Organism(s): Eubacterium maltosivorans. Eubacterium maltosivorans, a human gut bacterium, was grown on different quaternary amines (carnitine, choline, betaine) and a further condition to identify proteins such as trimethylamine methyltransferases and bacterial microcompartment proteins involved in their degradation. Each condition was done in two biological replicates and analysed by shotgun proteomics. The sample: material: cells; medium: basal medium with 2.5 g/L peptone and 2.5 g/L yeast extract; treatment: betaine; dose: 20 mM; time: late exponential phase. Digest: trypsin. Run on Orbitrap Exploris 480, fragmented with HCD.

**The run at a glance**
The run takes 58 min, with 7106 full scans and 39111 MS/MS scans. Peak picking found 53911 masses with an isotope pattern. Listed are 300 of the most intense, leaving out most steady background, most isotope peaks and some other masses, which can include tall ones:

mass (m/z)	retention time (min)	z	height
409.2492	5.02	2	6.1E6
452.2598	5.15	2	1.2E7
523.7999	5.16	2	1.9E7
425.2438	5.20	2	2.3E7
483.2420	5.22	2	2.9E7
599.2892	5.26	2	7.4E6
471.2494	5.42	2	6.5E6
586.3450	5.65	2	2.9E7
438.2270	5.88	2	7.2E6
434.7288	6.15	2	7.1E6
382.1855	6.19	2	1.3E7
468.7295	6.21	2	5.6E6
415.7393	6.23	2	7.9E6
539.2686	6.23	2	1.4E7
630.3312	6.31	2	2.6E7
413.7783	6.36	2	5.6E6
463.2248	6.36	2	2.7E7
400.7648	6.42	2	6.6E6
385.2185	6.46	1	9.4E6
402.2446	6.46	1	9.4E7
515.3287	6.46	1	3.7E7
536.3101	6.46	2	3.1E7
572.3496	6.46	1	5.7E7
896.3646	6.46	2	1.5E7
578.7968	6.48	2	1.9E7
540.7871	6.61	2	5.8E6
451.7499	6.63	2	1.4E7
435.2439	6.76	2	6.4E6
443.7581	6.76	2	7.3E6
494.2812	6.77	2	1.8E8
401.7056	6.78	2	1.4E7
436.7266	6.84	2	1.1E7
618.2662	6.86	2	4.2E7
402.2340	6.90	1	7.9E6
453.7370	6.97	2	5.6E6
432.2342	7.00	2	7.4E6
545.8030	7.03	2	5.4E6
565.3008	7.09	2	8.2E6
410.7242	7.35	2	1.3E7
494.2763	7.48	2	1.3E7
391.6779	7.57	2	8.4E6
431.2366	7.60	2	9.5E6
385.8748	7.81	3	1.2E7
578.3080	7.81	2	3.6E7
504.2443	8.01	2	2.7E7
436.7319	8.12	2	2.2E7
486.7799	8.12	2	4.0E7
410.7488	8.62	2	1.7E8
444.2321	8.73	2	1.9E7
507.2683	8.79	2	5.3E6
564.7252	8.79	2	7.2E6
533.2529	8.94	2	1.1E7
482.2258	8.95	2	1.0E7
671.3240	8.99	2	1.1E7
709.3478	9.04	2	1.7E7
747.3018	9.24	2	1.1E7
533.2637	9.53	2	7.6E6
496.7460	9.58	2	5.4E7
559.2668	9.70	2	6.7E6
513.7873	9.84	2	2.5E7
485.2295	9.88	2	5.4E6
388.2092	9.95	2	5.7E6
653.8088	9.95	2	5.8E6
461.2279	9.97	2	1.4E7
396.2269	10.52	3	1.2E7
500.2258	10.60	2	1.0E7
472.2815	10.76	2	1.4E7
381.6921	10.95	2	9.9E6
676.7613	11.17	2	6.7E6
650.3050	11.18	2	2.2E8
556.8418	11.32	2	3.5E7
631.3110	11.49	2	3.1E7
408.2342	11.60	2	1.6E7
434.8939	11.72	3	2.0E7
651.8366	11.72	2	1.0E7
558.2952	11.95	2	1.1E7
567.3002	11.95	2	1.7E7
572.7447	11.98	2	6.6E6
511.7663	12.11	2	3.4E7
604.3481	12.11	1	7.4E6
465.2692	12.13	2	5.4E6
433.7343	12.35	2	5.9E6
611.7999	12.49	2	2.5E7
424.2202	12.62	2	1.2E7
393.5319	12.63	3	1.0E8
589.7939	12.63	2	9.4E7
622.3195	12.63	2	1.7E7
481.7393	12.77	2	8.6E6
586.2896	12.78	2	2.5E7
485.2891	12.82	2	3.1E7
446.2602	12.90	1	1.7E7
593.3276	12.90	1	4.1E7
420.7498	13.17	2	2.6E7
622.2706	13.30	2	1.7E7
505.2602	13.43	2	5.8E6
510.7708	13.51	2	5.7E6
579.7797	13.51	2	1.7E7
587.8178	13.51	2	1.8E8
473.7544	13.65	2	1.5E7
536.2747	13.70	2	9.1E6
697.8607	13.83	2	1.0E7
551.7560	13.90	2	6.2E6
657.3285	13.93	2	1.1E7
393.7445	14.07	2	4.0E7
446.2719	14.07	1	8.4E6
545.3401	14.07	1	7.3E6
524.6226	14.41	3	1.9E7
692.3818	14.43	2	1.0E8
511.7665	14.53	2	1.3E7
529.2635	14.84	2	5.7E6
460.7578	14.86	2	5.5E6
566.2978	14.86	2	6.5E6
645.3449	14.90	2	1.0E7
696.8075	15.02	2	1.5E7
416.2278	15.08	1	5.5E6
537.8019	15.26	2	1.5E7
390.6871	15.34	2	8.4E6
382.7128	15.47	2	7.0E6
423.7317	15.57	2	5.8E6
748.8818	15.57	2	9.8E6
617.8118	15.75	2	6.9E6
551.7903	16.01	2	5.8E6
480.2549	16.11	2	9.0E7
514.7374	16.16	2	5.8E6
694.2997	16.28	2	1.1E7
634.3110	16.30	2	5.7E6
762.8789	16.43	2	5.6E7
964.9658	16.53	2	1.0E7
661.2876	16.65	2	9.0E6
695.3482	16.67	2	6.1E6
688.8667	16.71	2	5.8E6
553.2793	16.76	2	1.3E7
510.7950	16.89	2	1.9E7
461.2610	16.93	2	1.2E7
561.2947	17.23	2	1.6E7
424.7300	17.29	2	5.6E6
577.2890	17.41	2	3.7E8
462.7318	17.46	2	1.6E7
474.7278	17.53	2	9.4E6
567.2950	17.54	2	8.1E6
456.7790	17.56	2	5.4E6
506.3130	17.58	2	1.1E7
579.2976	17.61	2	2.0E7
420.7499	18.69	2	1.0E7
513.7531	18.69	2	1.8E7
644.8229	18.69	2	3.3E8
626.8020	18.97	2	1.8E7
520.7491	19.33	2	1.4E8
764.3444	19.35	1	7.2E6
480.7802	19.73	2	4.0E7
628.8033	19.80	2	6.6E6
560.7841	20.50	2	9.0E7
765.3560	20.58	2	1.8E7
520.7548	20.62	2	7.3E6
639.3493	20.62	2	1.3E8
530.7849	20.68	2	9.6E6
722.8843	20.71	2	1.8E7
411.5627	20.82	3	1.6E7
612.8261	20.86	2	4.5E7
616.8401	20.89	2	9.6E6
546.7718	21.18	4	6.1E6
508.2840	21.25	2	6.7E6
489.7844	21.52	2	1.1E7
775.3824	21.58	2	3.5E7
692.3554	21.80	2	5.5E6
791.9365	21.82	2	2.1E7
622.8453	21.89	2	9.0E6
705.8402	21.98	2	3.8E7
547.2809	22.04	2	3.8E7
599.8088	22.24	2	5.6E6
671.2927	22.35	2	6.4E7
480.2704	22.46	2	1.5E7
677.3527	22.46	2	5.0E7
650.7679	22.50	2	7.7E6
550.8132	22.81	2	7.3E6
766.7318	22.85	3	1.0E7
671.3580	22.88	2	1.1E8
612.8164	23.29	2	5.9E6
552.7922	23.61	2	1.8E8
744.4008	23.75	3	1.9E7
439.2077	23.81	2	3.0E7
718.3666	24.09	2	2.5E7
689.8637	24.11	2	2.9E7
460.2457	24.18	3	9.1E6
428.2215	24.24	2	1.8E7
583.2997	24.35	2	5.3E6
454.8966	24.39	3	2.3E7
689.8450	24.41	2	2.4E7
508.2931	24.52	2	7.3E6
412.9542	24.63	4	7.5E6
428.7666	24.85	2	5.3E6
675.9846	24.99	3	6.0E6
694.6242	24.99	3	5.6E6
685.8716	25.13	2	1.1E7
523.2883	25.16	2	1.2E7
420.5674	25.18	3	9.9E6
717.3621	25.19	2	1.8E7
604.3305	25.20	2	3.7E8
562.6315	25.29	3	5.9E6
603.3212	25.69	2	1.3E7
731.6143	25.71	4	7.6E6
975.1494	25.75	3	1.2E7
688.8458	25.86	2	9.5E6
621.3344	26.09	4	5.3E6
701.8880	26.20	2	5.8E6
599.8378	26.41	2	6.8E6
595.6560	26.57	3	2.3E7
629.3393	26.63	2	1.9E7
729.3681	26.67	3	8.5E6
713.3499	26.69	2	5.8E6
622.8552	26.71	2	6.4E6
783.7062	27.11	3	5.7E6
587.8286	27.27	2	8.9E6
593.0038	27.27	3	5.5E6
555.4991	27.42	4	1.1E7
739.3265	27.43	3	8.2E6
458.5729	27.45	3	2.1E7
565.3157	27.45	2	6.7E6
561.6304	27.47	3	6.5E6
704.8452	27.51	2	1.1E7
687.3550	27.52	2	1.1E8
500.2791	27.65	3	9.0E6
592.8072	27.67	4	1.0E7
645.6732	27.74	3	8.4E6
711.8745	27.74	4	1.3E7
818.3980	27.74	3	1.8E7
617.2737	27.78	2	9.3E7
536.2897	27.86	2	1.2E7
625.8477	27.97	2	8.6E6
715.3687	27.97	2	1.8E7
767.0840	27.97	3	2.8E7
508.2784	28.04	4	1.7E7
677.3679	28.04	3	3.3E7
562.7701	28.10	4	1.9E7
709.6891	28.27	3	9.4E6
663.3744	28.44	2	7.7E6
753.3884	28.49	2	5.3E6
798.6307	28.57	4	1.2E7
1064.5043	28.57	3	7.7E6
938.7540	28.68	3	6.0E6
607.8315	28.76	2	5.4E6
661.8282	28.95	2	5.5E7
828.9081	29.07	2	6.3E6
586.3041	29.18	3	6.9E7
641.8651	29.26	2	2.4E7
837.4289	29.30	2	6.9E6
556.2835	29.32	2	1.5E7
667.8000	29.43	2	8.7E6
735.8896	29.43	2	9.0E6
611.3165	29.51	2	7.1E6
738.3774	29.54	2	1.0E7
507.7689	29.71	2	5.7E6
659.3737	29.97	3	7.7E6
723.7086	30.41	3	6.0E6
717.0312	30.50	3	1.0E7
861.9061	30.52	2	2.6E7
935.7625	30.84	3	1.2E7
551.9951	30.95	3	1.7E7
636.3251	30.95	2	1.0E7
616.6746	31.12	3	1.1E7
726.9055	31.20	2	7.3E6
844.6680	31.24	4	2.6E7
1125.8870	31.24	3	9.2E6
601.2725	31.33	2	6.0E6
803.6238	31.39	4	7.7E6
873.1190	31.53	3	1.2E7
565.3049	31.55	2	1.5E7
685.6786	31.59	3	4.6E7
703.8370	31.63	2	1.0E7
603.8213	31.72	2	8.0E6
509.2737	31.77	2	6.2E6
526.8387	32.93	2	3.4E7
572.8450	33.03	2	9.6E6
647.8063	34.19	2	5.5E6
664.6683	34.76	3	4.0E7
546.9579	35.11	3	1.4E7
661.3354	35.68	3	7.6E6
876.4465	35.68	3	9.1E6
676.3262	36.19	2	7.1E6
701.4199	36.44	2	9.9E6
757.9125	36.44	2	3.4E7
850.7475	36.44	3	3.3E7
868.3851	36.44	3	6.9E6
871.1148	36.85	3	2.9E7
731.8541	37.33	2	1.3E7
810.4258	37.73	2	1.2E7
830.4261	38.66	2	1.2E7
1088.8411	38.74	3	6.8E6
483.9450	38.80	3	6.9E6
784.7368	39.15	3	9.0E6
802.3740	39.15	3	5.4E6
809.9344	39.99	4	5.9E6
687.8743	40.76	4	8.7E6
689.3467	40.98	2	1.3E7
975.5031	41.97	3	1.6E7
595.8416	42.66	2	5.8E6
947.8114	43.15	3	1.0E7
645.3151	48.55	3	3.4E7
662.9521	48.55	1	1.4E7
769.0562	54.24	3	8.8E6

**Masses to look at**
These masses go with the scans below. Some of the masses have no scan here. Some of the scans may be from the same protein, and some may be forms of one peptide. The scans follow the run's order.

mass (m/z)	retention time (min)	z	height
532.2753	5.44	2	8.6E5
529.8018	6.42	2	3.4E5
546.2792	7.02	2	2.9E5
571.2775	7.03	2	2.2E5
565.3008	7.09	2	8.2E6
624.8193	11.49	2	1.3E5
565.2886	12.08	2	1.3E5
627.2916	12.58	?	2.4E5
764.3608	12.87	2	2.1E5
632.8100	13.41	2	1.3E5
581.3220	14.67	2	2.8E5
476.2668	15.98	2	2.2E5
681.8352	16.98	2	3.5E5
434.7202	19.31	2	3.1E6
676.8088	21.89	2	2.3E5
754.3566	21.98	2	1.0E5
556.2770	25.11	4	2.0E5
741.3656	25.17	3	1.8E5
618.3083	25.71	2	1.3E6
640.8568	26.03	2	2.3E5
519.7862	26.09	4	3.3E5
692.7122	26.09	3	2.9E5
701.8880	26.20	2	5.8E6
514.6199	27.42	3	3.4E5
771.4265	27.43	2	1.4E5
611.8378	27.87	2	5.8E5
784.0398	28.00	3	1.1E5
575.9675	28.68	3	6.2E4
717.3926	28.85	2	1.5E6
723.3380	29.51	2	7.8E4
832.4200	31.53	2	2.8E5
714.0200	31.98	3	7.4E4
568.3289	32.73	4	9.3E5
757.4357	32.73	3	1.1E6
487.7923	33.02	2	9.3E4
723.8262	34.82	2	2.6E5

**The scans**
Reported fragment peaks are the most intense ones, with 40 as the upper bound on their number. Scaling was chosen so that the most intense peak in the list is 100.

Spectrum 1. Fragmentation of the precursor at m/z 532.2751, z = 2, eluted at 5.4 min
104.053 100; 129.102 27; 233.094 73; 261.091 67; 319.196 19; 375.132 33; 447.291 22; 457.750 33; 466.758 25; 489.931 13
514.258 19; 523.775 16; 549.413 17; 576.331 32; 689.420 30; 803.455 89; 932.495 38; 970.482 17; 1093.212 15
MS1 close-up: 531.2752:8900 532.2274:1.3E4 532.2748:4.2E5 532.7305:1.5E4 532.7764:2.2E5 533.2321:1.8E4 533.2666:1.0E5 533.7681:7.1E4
Peptide: MENLEKTAK, probability 99%
Fragment ions:
ion	m/z
imm. M	104.053
y1-18	129.102
a2	233.094
b2	261.091
y3	319.196
b3	375.132
y4	447.291
y8-18^2+	457.750
y8^2+	466.758
y5	576.331
y6	689.420
y7	803.455
y8	932.495

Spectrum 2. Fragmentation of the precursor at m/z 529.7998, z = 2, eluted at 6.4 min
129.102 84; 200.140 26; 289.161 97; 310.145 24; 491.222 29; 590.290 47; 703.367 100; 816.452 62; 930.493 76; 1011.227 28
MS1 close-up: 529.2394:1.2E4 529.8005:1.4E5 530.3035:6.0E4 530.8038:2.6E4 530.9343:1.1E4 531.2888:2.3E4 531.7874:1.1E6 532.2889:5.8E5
Peptide: KNIIVSDNR, probability 99%
Fragment ions:
ion	m/z
y2	289.161
y4	491.222
y5	590.290
y6	703.367
y7	816.452
y8	930.493

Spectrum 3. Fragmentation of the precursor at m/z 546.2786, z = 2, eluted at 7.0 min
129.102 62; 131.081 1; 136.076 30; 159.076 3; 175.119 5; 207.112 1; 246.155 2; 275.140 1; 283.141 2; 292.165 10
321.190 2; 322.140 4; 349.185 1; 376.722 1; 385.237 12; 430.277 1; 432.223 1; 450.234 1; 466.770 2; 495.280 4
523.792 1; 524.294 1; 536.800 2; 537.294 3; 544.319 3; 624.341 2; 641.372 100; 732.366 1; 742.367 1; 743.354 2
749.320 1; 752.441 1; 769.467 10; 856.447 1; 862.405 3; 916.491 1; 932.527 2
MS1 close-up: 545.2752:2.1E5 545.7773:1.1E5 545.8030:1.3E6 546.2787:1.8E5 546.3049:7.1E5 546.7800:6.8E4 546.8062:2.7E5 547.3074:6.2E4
Peptide: TKLNEMAER, probability 85%
Fragment ions:
ion	m/z
y1	175.119
y6	749.320
y7	862.405

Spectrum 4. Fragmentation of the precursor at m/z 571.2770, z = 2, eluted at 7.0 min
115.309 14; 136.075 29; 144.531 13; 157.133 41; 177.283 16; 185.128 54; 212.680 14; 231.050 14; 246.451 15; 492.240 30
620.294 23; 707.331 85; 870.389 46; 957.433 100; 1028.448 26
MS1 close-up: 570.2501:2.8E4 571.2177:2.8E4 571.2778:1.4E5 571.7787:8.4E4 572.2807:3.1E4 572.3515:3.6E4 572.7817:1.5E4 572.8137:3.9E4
Peptide: LASYSQESTR, probability 99%
Fragment ions:
ion	m/z
imm. Y	136.075
a2	157.133
b2	185.128
y4	492.240
y5	620.294
y6	707.331
y7	870.389
y8	957.433
y9	1028.448

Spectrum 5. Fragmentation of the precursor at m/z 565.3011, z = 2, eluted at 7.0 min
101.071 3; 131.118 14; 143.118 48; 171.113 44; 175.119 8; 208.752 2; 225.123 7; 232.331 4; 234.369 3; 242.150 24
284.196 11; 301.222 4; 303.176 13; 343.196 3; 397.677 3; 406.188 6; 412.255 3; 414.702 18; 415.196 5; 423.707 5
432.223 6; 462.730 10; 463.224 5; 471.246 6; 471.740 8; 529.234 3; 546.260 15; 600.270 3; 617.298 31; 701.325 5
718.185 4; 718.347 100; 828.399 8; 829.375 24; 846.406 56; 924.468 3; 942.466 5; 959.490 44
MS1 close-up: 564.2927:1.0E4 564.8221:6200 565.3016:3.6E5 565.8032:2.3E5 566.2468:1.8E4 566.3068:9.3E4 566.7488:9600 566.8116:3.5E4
Peptide: AVLQTANEQR, probability 99%
Fragment ions:
ion	m/z
imm. Q	101.071
a2	143.118
b2	171.113
y1	175.119
internal LQ	242.150
b3	284.196
y2	303.176
internal LQT	343.196
b4	412.255
y7-18^2+	414.702
y3-17	415.196
y7^2+	423.707
y3	432.223
y8-18^2+	471.246
y8-17^2+	471.740
y4-17	529.234
y4	546.260
y5-17	600.270
y5	617.298
y6-17	701.325
y6	718.347
y7-18	828.399
y7-17	829.375
y7	846.406
y8-17	942.466
y8	959.490

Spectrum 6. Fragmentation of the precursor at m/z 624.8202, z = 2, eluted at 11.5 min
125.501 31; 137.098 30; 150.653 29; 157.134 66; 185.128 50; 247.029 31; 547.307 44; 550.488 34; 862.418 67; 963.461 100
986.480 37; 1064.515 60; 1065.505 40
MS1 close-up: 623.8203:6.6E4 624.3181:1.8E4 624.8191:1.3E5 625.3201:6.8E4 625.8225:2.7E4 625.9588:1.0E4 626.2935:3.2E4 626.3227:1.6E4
Peptide: ALTTGEEASIEK, probability 90%
Fragment ions:
ion	m/z
a2	157.134
b2	185.128
y5	547.307
y8	862.418
y9	963.461
y10	1064.515

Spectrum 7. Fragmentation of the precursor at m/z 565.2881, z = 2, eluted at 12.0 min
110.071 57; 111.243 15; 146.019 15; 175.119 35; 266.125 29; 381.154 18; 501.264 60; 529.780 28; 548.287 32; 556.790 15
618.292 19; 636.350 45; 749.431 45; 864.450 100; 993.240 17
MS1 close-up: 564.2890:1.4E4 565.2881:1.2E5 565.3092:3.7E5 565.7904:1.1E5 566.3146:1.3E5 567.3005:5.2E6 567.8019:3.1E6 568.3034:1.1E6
Peptide: AGHDINYLAR, probability 99%
Fragment ions:
ion	m/z
imm. H	110.071
y1	175.119
b3	266.125
b4	381.154
y8^2+	501.264
y9^2+	529.780
y5	636.350
y6	749.431
y7	864.450

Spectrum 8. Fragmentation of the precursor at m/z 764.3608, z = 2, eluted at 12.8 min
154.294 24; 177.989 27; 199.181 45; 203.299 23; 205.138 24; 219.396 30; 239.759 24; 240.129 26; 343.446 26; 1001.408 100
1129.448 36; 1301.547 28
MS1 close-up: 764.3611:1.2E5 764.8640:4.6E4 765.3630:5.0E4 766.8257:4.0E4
Peptide: LLTAQGYSDSSEEK, probability 60%
Fragment ions:
ion	m/z
a2	199.181
y9	1001.408
y10	1129.448
y12	1301.547

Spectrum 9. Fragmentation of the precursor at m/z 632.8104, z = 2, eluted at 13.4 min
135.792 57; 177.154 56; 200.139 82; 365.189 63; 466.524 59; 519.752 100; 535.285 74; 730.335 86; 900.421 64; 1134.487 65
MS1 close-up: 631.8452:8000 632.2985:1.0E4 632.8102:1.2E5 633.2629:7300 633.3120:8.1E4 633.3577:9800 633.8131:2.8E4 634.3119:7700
Peptide: NIHYMAPYQK, probability 60%
Fragment ions:
ion	m/z
a2	200.139
b3	365.189
y4	535.285
b6	730.335
y7	900.421

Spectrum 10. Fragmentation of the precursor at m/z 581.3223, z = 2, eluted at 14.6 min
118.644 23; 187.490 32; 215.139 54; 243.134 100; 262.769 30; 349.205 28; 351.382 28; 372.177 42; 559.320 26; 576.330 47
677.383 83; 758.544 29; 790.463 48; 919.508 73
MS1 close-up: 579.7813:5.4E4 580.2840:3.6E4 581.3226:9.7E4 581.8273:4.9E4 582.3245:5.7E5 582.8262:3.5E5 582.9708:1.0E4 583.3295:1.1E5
Peptide: IEELTQVTTK, probability 99%
Fragment ions:
ion	m/z
a2	215.139
b2	243.134
y3	349.205
b3	372.177
y5	576.330
y6	677.383
y7	790.463
y8	919.508

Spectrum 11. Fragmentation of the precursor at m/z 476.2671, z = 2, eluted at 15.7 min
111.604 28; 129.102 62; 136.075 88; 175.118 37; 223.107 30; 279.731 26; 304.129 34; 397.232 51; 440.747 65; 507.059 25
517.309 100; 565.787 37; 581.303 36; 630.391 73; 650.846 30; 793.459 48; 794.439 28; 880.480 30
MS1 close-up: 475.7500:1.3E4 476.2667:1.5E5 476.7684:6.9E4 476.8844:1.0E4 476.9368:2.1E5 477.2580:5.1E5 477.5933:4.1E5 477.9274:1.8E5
Peptide: no peptide assigned

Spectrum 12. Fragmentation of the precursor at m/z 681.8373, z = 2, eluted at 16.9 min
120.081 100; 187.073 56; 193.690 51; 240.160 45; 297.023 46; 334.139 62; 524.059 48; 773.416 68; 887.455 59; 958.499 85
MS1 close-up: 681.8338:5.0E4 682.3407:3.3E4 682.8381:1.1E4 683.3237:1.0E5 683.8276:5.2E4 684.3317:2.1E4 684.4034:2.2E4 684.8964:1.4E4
Peptide: GEFAANGVENNLK, probability 90%
Fragment ions:
ion	m/z
imm. F	120.081
b2	187.073
b3	334.139
y7	773.416
y8	887.455
y9	958.499

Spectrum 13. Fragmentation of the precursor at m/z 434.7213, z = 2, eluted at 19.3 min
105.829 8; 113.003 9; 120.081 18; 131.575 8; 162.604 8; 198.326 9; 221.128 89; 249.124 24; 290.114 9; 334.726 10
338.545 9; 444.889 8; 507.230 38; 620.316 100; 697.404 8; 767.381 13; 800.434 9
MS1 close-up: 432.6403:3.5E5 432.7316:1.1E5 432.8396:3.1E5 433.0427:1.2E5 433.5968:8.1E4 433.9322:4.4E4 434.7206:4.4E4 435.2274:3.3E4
Peptide: TFLNMSR, probability 98%
Fragment ions:
ion	m/z
imm. F	120.081
a2	221.128
b2	249.124
y4	507.230
y5	620.316
y6	767.381

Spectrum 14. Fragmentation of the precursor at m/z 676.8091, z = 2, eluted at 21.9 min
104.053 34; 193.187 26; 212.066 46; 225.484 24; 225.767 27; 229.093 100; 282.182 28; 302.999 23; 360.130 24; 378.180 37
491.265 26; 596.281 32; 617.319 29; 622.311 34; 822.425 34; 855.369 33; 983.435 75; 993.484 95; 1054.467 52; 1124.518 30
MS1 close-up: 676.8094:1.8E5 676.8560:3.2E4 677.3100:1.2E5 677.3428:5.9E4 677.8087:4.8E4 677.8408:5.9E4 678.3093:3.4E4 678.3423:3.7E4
Peptide: NNMGNSLMIGCAK, probability 99%
Fragment ions:
ion	m/z
imm. M	104.053
b2-17	212.066
b2	229.093
b3	360.130
y4	378.180
y5	491.265
y6	622.311
y8	822.425
y10	993.484
y11	1124.518

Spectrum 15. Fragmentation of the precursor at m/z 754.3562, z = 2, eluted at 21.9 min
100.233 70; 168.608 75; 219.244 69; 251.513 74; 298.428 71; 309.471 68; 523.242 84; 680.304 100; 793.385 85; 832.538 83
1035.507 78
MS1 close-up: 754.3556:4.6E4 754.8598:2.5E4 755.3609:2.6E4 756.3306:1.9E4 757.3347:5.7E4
Peptide: NETQIELSMTDAR, probability 90%
Fragment ions:
ion	m/z
y6	680.304
y7	793.385
y9	1035.507

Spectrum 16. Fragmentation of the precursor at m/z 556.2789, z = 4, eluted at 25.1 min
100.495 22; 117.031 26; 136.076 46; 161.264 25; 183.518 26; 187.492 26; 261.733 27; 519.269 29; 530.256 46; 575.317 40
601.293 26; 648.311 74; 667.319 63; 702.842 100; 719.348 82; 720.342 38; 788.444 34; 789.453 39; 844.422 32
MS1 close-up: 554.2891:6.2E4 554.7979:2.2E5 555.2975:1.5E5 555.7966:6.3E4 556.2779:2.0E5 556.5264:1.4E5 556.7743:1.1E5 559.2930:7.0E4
Peptide: RFGTGEAVAFDNIDKAPEER, probability 90%
Fragment ions:
ion	m/z
b5	519.269
y4	530.256
y5	601.293
b6	648.311
y11^2+	667.319
y12^2+	702.842
b7	719.348
y7	844.422

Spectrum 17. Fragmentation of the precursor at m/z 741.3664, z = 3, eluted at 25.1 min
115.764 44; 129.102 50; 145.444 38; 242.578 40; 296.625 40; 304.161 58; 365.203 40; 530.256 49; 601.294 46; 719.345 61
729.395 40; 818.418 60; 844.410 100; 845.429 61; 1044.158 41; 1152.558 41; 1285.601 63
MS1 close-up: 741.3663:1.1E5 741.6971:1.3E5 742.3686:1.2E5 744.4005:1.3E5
The same neutral mass as scan 16, at another charge and at about the same time. Shared peaks include scan 16's b7, y4, y5 and y7.
Peptide: RFGTGEAVAFDNIDKAPEER, probability 90%
Fragment ions:
ion	m/z
y2	304.161
y6^2+	365.203
y4	530.256
y5	601.294
b7	719.345
y6	729.395
b8	818.418
y7	844.410

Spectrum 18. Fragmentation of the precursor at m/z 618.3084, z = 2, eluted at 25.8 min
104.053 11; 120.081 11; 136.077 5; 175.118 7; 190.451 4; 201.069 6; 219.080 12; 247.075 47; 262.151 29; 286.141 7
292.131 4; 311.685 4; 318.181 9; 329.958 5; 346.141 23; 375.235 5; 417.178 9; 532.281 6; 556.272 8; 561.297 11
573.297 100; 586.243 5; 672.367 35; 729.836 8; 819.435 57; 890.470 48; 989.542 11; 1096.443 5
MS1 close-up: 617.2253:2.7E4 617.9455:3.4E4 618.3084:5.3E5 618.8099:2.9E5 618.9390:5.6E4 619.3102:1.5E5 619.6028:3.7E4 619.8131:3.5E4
Peptide: MDVAFVPVDSR, probability 99%
Fragment ions:
ion	m/z
imm. M	104.053
imm. F	120.081
y1	175.118
a2	219.080
b2	247.075
y2	262.151
internal DVA	286.141
internal VAF	318.181
b3	346.141
b4	417.178
y5-17	556.272
y5	573.297
y6	672.367
y7	819.435
y8	890.470
y9	989.542

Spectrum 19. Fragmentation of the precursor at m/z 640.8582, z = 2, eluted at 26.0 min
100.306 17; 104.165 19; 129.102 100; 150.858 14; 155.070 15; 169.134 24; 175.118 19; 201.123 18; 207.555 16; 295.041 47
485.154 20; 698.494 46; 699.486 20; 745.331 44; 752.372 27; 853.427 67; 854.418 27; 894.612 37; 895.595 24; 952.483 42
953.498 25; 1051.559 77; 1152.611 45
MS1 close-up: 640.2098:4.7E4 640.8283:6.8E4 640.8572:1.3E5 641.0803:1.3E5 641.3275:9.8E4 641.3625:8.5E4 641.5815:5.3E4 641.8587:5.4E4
Peptide: KTVVTGIEMFR, probability 90%
Fragment ions:
ion	m/z
y1	175.118
y6	752.372
y7	853.427
y8	952.483
y9	1051.559
y10	1152.611

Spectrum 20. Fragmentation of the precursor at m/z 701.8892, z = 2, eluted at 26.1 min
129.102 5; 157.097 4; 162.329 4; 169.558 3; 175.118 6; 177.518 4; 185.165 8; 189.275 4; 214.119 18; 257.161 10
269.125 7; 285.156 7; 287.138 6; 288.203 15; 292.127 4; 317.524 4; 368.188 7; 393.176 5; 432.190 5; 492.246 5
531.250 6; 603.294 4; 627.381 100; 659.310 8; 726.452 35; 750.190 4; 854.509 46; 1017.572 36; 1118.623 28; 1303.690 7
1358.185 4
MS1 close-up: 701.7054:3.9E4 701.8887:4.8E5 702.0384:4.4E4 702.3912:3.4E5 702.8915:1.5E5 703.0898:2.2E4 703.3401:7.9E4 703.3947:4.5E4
Peptide: VGGATYQVPIEIR, probability 99%
Fragment ions:
ion	m/z
a2	129.102
b2	157.097
y1	175.118
b3	214.119
a4	257.161
b4	285.156
y2	288.203
internal YQ	292.127
b5-18	368.188
internal TYQ	393.176
internal TYQV	492.246
b6-18	531.250
y5	627.381
b7-18	659.310
y6	726.452
y7	854.509
y8	1017.572
y9	1118.623
y12	1303.690

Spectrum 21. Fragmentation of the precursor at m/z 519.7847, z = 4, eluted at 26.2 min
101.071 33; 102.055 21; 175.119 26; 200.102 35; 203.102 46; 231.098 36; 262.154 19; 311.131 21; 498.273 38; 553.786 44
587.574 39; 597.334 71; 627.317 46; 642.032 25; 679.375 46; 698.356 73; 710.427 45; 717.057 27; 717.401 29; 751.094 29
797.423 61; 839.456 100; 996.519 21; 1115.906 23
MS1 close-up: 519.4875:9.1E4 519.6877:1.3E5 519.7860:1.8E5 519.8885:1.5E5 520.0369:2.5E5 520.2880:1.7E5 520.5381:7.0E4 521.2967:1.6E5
Peptide: IRPETLELQAQVAESVHR, probability 99%
Fragment ions:
ion	m/z
imm. Q	101.071
imm. E	102.055
y1	175.119
internal QA	200.102
internal ET-28	203.102
internal ET	231.098
y4	498.273
y10-18^2+	553.786
b5	597.334
y5	627.317
y6	698.356
b6	710.427
y7	797.423
b7	839.456
y9	996.519

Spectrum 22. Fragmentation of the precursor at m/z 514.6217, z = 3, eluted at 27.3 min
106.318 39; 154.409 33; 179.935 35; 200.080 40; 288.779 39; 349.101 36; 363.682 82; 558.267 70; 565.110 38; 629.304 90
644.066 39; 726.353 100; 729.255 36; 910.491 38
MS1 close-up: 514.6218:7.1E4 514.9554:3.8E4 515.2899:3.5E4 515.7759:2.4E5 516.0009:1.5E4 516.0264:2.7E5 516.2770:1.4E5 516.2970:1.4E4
Peptide: YKGLILGAPAYYGR, probability 60%
Fragment ions:
ion	m/z
y6^2+	363.682
y4	558.267
y5	629.304
y6	726.353

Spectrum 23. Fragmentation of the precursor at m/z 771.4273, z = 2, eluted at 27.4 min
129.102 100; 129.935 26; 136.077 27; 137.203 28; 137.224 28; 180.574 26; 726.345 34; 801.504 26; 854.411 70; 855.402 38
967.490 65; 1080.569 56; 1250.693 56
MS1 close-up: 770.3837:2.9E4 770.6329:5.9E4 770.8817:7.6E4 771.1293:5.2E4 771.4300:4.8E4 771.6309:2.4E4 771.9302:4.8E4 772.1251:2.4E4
Peptide: YKGLILGAPAYYGR, probability 90%
Fragment ions:
ion	m/z
imm. Y	136.077
y6	726.345
y8	854.411
y9	967.490
y10	1080.569
y12	1250.693

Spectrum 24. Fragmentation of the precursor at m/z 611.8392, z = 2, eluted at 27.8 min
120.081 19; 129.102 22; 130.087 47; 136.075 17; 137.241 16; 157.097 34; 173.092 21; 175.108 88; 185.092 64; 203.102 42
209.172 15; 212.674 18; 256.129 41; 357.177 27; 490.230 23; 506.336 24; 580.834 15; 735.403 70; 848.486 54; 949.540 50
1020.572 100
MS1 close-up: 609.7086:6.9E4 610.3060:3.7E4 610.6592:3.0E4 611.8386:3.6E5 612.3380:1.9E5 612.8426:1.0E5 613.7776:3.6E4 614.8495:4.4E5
Peptide: TTATINDFLVK, probability 99%
Fragment ions:
ion	m/z
imm. F	120.081
y1-18	129.102
y1-17	130.087
internal TA	173.092
a2	175.108
b2-18	185.092
b2	203.102
b3-18	256.129
b4-18	357.177
internal INDF	490.230
y4	506.336
y6	735.403
y7	848.486
y8	949.540
y9	1020.572

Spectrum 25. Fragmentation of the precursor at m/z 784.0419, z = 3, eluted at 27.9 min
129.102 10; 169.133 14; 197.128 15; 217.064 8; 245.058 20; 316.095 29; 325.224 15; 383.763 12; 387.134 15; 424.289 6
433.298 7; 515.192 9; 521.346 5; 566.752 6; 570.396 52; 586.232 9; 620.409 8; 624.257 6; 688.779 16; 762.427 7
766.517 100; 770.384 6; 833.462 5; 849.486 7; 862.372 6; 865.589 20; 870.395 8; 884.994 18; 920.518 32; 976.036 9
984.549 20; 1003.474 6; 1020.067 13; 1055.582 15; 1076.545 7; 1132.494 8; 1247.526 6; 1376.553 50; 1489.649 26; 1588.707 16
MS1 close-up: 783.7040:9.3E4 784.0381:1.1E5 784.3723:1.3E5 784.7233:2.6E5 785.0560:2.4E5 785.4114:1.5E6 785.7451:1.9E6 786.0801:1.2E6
Peptide: unidentified

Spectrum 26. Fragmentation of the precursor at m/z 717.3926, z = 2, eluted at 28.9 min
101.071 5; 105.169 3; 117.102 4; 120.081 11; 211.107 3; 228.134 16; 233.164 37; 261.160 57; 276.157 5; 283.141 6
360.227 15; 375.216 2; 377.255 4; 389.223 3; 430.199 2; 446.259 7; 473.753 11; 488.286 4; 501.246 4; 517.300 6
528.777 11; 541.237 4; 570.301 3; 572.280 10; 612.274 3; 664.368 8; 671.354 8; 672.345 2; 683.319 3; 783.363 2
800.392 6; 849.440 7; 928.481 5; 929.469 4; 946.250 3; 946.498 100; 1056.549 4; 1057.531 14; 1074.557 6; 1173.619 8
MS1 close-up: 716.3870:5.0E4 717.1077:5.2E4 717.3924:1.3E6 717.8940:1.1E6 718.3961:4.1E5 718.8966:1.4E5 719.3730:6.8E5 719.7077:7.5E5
Peptide: FLVQPGQFAAVEK, probability 99%
Fragment ions:
ion	m/z
imm. Q	101.071
imm. F	120.081
internal VQ	228.134
a2	233.164
b2	261.160
y2	276.157
internal QPG	283.141
b3	360.227
y4	446.259
y9^2+	473.753
b4	488.286
internal PGQFA	501.246
y5	517.300
y10-18^2+	528.777
internal PGQFAA	572.280
y6	664.368
y8	849.440
y9-18	928.481
y9-17	929.469
y9	946.498
y10-18	1056.549
y10-17	1057.531
y10	1074.557
y11	1173.619

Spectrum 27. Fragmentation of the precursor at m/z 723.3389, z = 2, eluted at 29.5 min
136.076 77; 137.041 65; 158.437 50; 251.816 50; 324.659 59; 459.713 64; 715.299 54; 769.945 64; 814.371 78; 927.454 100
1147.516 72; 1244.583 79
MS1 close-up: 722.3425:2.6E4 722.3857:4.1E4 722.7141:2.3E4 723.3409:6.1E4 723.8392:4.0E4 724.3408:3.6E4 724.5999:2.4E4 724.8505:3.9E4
Peptide: SNPGYIVDFYDR, probability 90%
Fragment ions:
ion	m/z
imm. Y	136.076
y5	715.299
y6	814.371
y7	927.454
y10	1244.583

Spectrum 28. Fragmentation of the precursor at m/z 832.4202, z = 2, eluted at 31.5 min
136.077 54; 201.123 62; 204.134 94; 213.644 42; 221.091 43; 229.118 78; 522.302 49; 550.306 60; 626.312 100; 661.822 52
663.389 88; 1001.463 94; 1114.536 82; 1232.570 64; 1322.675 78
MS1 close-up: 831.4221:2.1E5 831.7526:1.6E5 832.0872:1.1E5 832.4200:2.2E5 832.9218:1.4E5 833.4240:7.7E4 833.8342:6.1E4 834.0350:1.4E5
Peptide: DIIAHLYNYEIDGK, probability 90%
Fragment ions:
ion	m/z
imm. Y	136.077
a2	201.123
y2	204.134
b2	229.118
a5	522.302
b5	550.306
y10^2+	626.312
y11^2+	661.822
b6	663.389
y8	1001.463
y9	1114.536

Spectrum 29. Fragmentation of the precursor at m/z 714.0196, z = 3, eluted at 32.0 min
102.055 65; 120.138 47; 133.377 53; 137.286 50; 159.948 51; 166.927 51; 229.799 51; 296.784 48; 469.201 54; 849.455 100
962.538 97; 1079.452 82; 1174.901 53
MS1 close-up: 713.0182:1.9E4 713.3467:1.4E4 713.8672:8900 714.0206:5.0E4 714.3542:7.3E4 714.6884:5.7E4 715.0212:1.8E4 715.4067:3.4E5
Peptide: TMTREEMAEVLSTNGMLVK, probability 60%
Fragment ions:
ion	m/z
imm. E	102.055
y8	849.455
y9	962.538
b9	1079.452

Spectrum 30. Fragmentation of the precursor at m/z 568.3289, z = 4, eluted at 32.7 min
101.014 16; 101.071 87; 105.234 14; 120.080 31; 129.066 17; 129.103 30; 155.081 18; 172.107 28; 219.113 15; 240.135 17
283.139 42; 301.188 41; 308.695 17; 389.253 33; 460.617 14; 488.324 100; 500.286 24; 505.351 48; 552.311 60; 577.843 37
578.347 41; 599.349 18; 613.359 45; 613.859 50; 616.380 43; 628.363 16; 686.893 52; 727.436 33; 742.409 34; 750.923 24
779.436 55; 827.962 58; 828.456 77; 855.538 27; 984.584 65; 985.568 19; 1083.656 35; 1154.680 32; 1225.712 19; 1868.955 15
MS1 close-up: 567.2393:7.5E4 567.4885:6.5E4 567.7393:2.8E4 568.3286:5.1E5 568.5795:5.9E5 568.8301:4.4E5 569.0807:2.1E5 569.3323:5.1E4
Peptide: KFLVQPGQFAAVEKVDIVGPK, probability 99%
Fragment ions:
ion	m/z
imm. Q	101.071
imm. F	120.080
y1-18	129.103
internal PG	155.081
internal FA	219.113
internal QPG	283.139
y3	301.188
b5^2+	308.695
b3	389.253
b4	488.324
y16^3+	552.311
y11^2+	577.843
y11^2+ isotope	578.347
b5-17	599.349
y12^2+	613.359
y12^2+ isotope	613.859
b5	616.380
y6	628.363
y13^2+	686.893
y7	727.436
y14-17^2+	742.409
y14^2+	750.923
y15^2+	779.436
y16^2+	827.962
y8	855.538
y9	984.584
b18^2+	985.568
y10	1083.656
y11	1154.680
y12	1225.712

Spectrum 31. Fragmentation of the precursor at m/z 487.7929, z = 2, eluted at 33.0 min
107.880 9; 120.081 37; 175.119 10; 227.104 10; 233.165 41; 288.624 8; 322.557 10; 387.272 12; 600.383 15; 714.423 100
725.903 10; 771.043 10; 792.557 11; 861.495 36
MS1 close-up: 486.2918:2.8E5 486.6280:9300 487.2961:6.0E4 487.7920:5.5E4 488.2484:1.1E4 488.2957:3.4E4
Peptide: IFNNVLVR, probability 99%
Fragment ions:
ion	m/z
imm. F	120.081
y1	175.119
a2	233.165
y3	387.272
y5	600.383
y6	714.423
y7	861.495

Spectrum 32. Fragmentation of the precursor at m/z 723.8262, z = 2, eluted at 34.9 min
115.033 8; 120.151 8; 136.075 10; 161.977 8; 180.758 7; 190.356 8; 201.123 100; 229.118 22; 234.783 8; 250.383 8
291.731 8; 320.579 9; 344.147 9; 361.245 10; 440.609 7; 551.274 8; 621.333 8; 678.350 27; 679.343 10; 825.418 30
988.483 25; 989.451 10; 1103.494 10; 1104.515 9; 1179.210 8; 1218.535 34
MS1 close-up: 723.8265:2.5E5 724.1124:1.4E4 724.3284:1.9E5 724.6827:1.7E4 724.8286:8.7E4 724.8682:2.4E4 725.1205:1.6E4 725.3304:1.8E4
Peptide: DIDDYFGMETLK, probability 99%
Fragment ions:
ion	m/z
imm. Y	136.075
a2	201.123
b2	229.118
b3	344.147
y3	361.245
y5	621.333
y6	678.350
y7	825.418
y8	988.483
y10	1218.535

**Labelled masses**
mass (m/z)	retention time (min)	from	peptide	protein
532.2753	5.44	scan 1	MENLEKTAK	Transketolase (A0A4P9C8J2)
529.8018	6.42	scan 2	KNIIVSDNR	Homoserine dehydrogenase (A0A4P9C982)
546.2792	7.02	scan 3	TKLNEMAER	Glycosyl hydrolase (A0A4P9CDS0)
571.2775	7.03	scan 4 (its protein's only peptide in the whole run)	LASYSQESTR	thyX (rests on one peptide)
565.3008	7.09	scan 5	AVLQTANEQR	fba
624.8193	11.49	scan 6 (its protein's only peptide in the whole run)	ALTTGEEASIEK	Class I SAM-dependent methyltransferase (A0A4P9CA92) (rests on one peptide)
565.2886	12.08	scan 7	AGHDINYLAR	CoA transferase (A0A4P9C570)
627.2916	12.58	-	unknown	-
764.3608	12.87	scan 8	LLTAQGYSDSSEEK (uncertain)	Glycosyl hydrolase (A0A4P9CDS0), if the peptide is right
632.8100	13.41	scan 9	NIHYMAPYQK (uncertain)	Hydrolase (A0A4P9C7H4), if the peptide is right
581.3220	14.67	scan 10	IEELTQVTTK	pfkA
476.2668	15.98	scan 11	unknown	-
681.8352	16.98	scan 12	GEFAANGVENNLK	Peptidyl-prolyl cis-trans isomerase (A0A4P9C8K0)
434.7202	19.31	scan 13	TFLNMSR	XRE family transcriptional regulator (A0A4P9CA74)
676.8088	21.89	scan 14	NNMGNSLMIGCAK	argF
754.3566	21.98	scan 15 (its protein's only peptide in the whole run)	NETQIELSMTDAR	Phosphate propanoyltransferase (A0A4P9CAN2) (rests on one peptide)
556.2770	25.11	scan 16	RFGTGEAVAFDNIDKAPEER	tuf
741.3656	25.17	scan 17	RFGTGEAVAFDNIDKAPEER	tuf
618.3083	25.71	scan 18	MDVAFVPVDSR	Hydrolase (A0A4P9C7H4)
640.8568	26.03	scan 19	KTVVTGIEMFR	tuf
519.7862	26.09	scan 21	IRPETLELQAQVAESVHR	pduE
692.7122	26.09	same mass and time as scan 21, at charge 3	IRPETLELQAQVAESVHR	pduE
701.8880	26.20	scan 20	VGGATYQVPIEIR	rpsG
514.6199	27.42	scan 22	YKGLILGAPAYYGR (uncertain)	FprA family A-type flavoprotein (A0A4P9C991), if the peptide is right
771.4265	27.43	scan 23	YKGLILGAPAYYGR	FprA family A-type flavoprotein (A0A4P9C991)
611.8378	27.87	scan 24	TTATINDFLVK	carA
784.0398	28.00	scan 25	unknown	-
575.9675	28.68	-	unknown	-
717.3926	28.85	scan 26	FLVQPGQFAAVEK	Phosphate propanoyltransferase (A0A4P9CCT2)
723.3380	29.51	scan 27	SNPGYIVDFYDR	FprA family A-type flavoprotein (A0A4P9C991)
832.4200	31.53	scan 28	DIIAHLYNYEIDGK	pyrE
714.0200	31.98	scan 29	TMTREEMAEVLSTNGMLVK (uncertain)	Arsenate reductase family protein (A0A4P9CBA6), if the peptide is right
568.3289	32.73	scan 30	KFLVQPGQFAAVEKVDIVGPK	Phosphate propanoyltransferase (A0A4P9CCT2)
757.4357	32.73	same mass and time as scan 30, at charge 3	KFLVQPGQFAAVEKVDIVGPK	Phosphate propanoyltransferase (A0A4P9CCT2)
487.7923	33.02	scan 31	IFNNVLVR	Phosphate propanoyltransferase (A0A4P9CCT2)
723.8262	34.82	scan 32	DIDDYFGMETLK	rpsI

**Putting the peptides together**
- Scans 16, 17 and 19: 2 peptides of Elongation factor Tu (tuf, A0A2A5TGZ6). These scans cover residues 39-58 and 255-265 of its 397 residues.
- Scans 23 and 27: 2 peptides of FprA family A-type flavoprotein (CPZ25_007960, A0A4P9C991). These scans cover residues 231-242 and 302-315 of its 395 residues. Scan 22 may belong here too.
- Scans 26, 30 and 31: 3 peptides of Phosphate propanoyltransferase (CPZ25_020025, A0A4P9CCT2). These scans cover residues 35-55 and 153-160 of its 219 residues.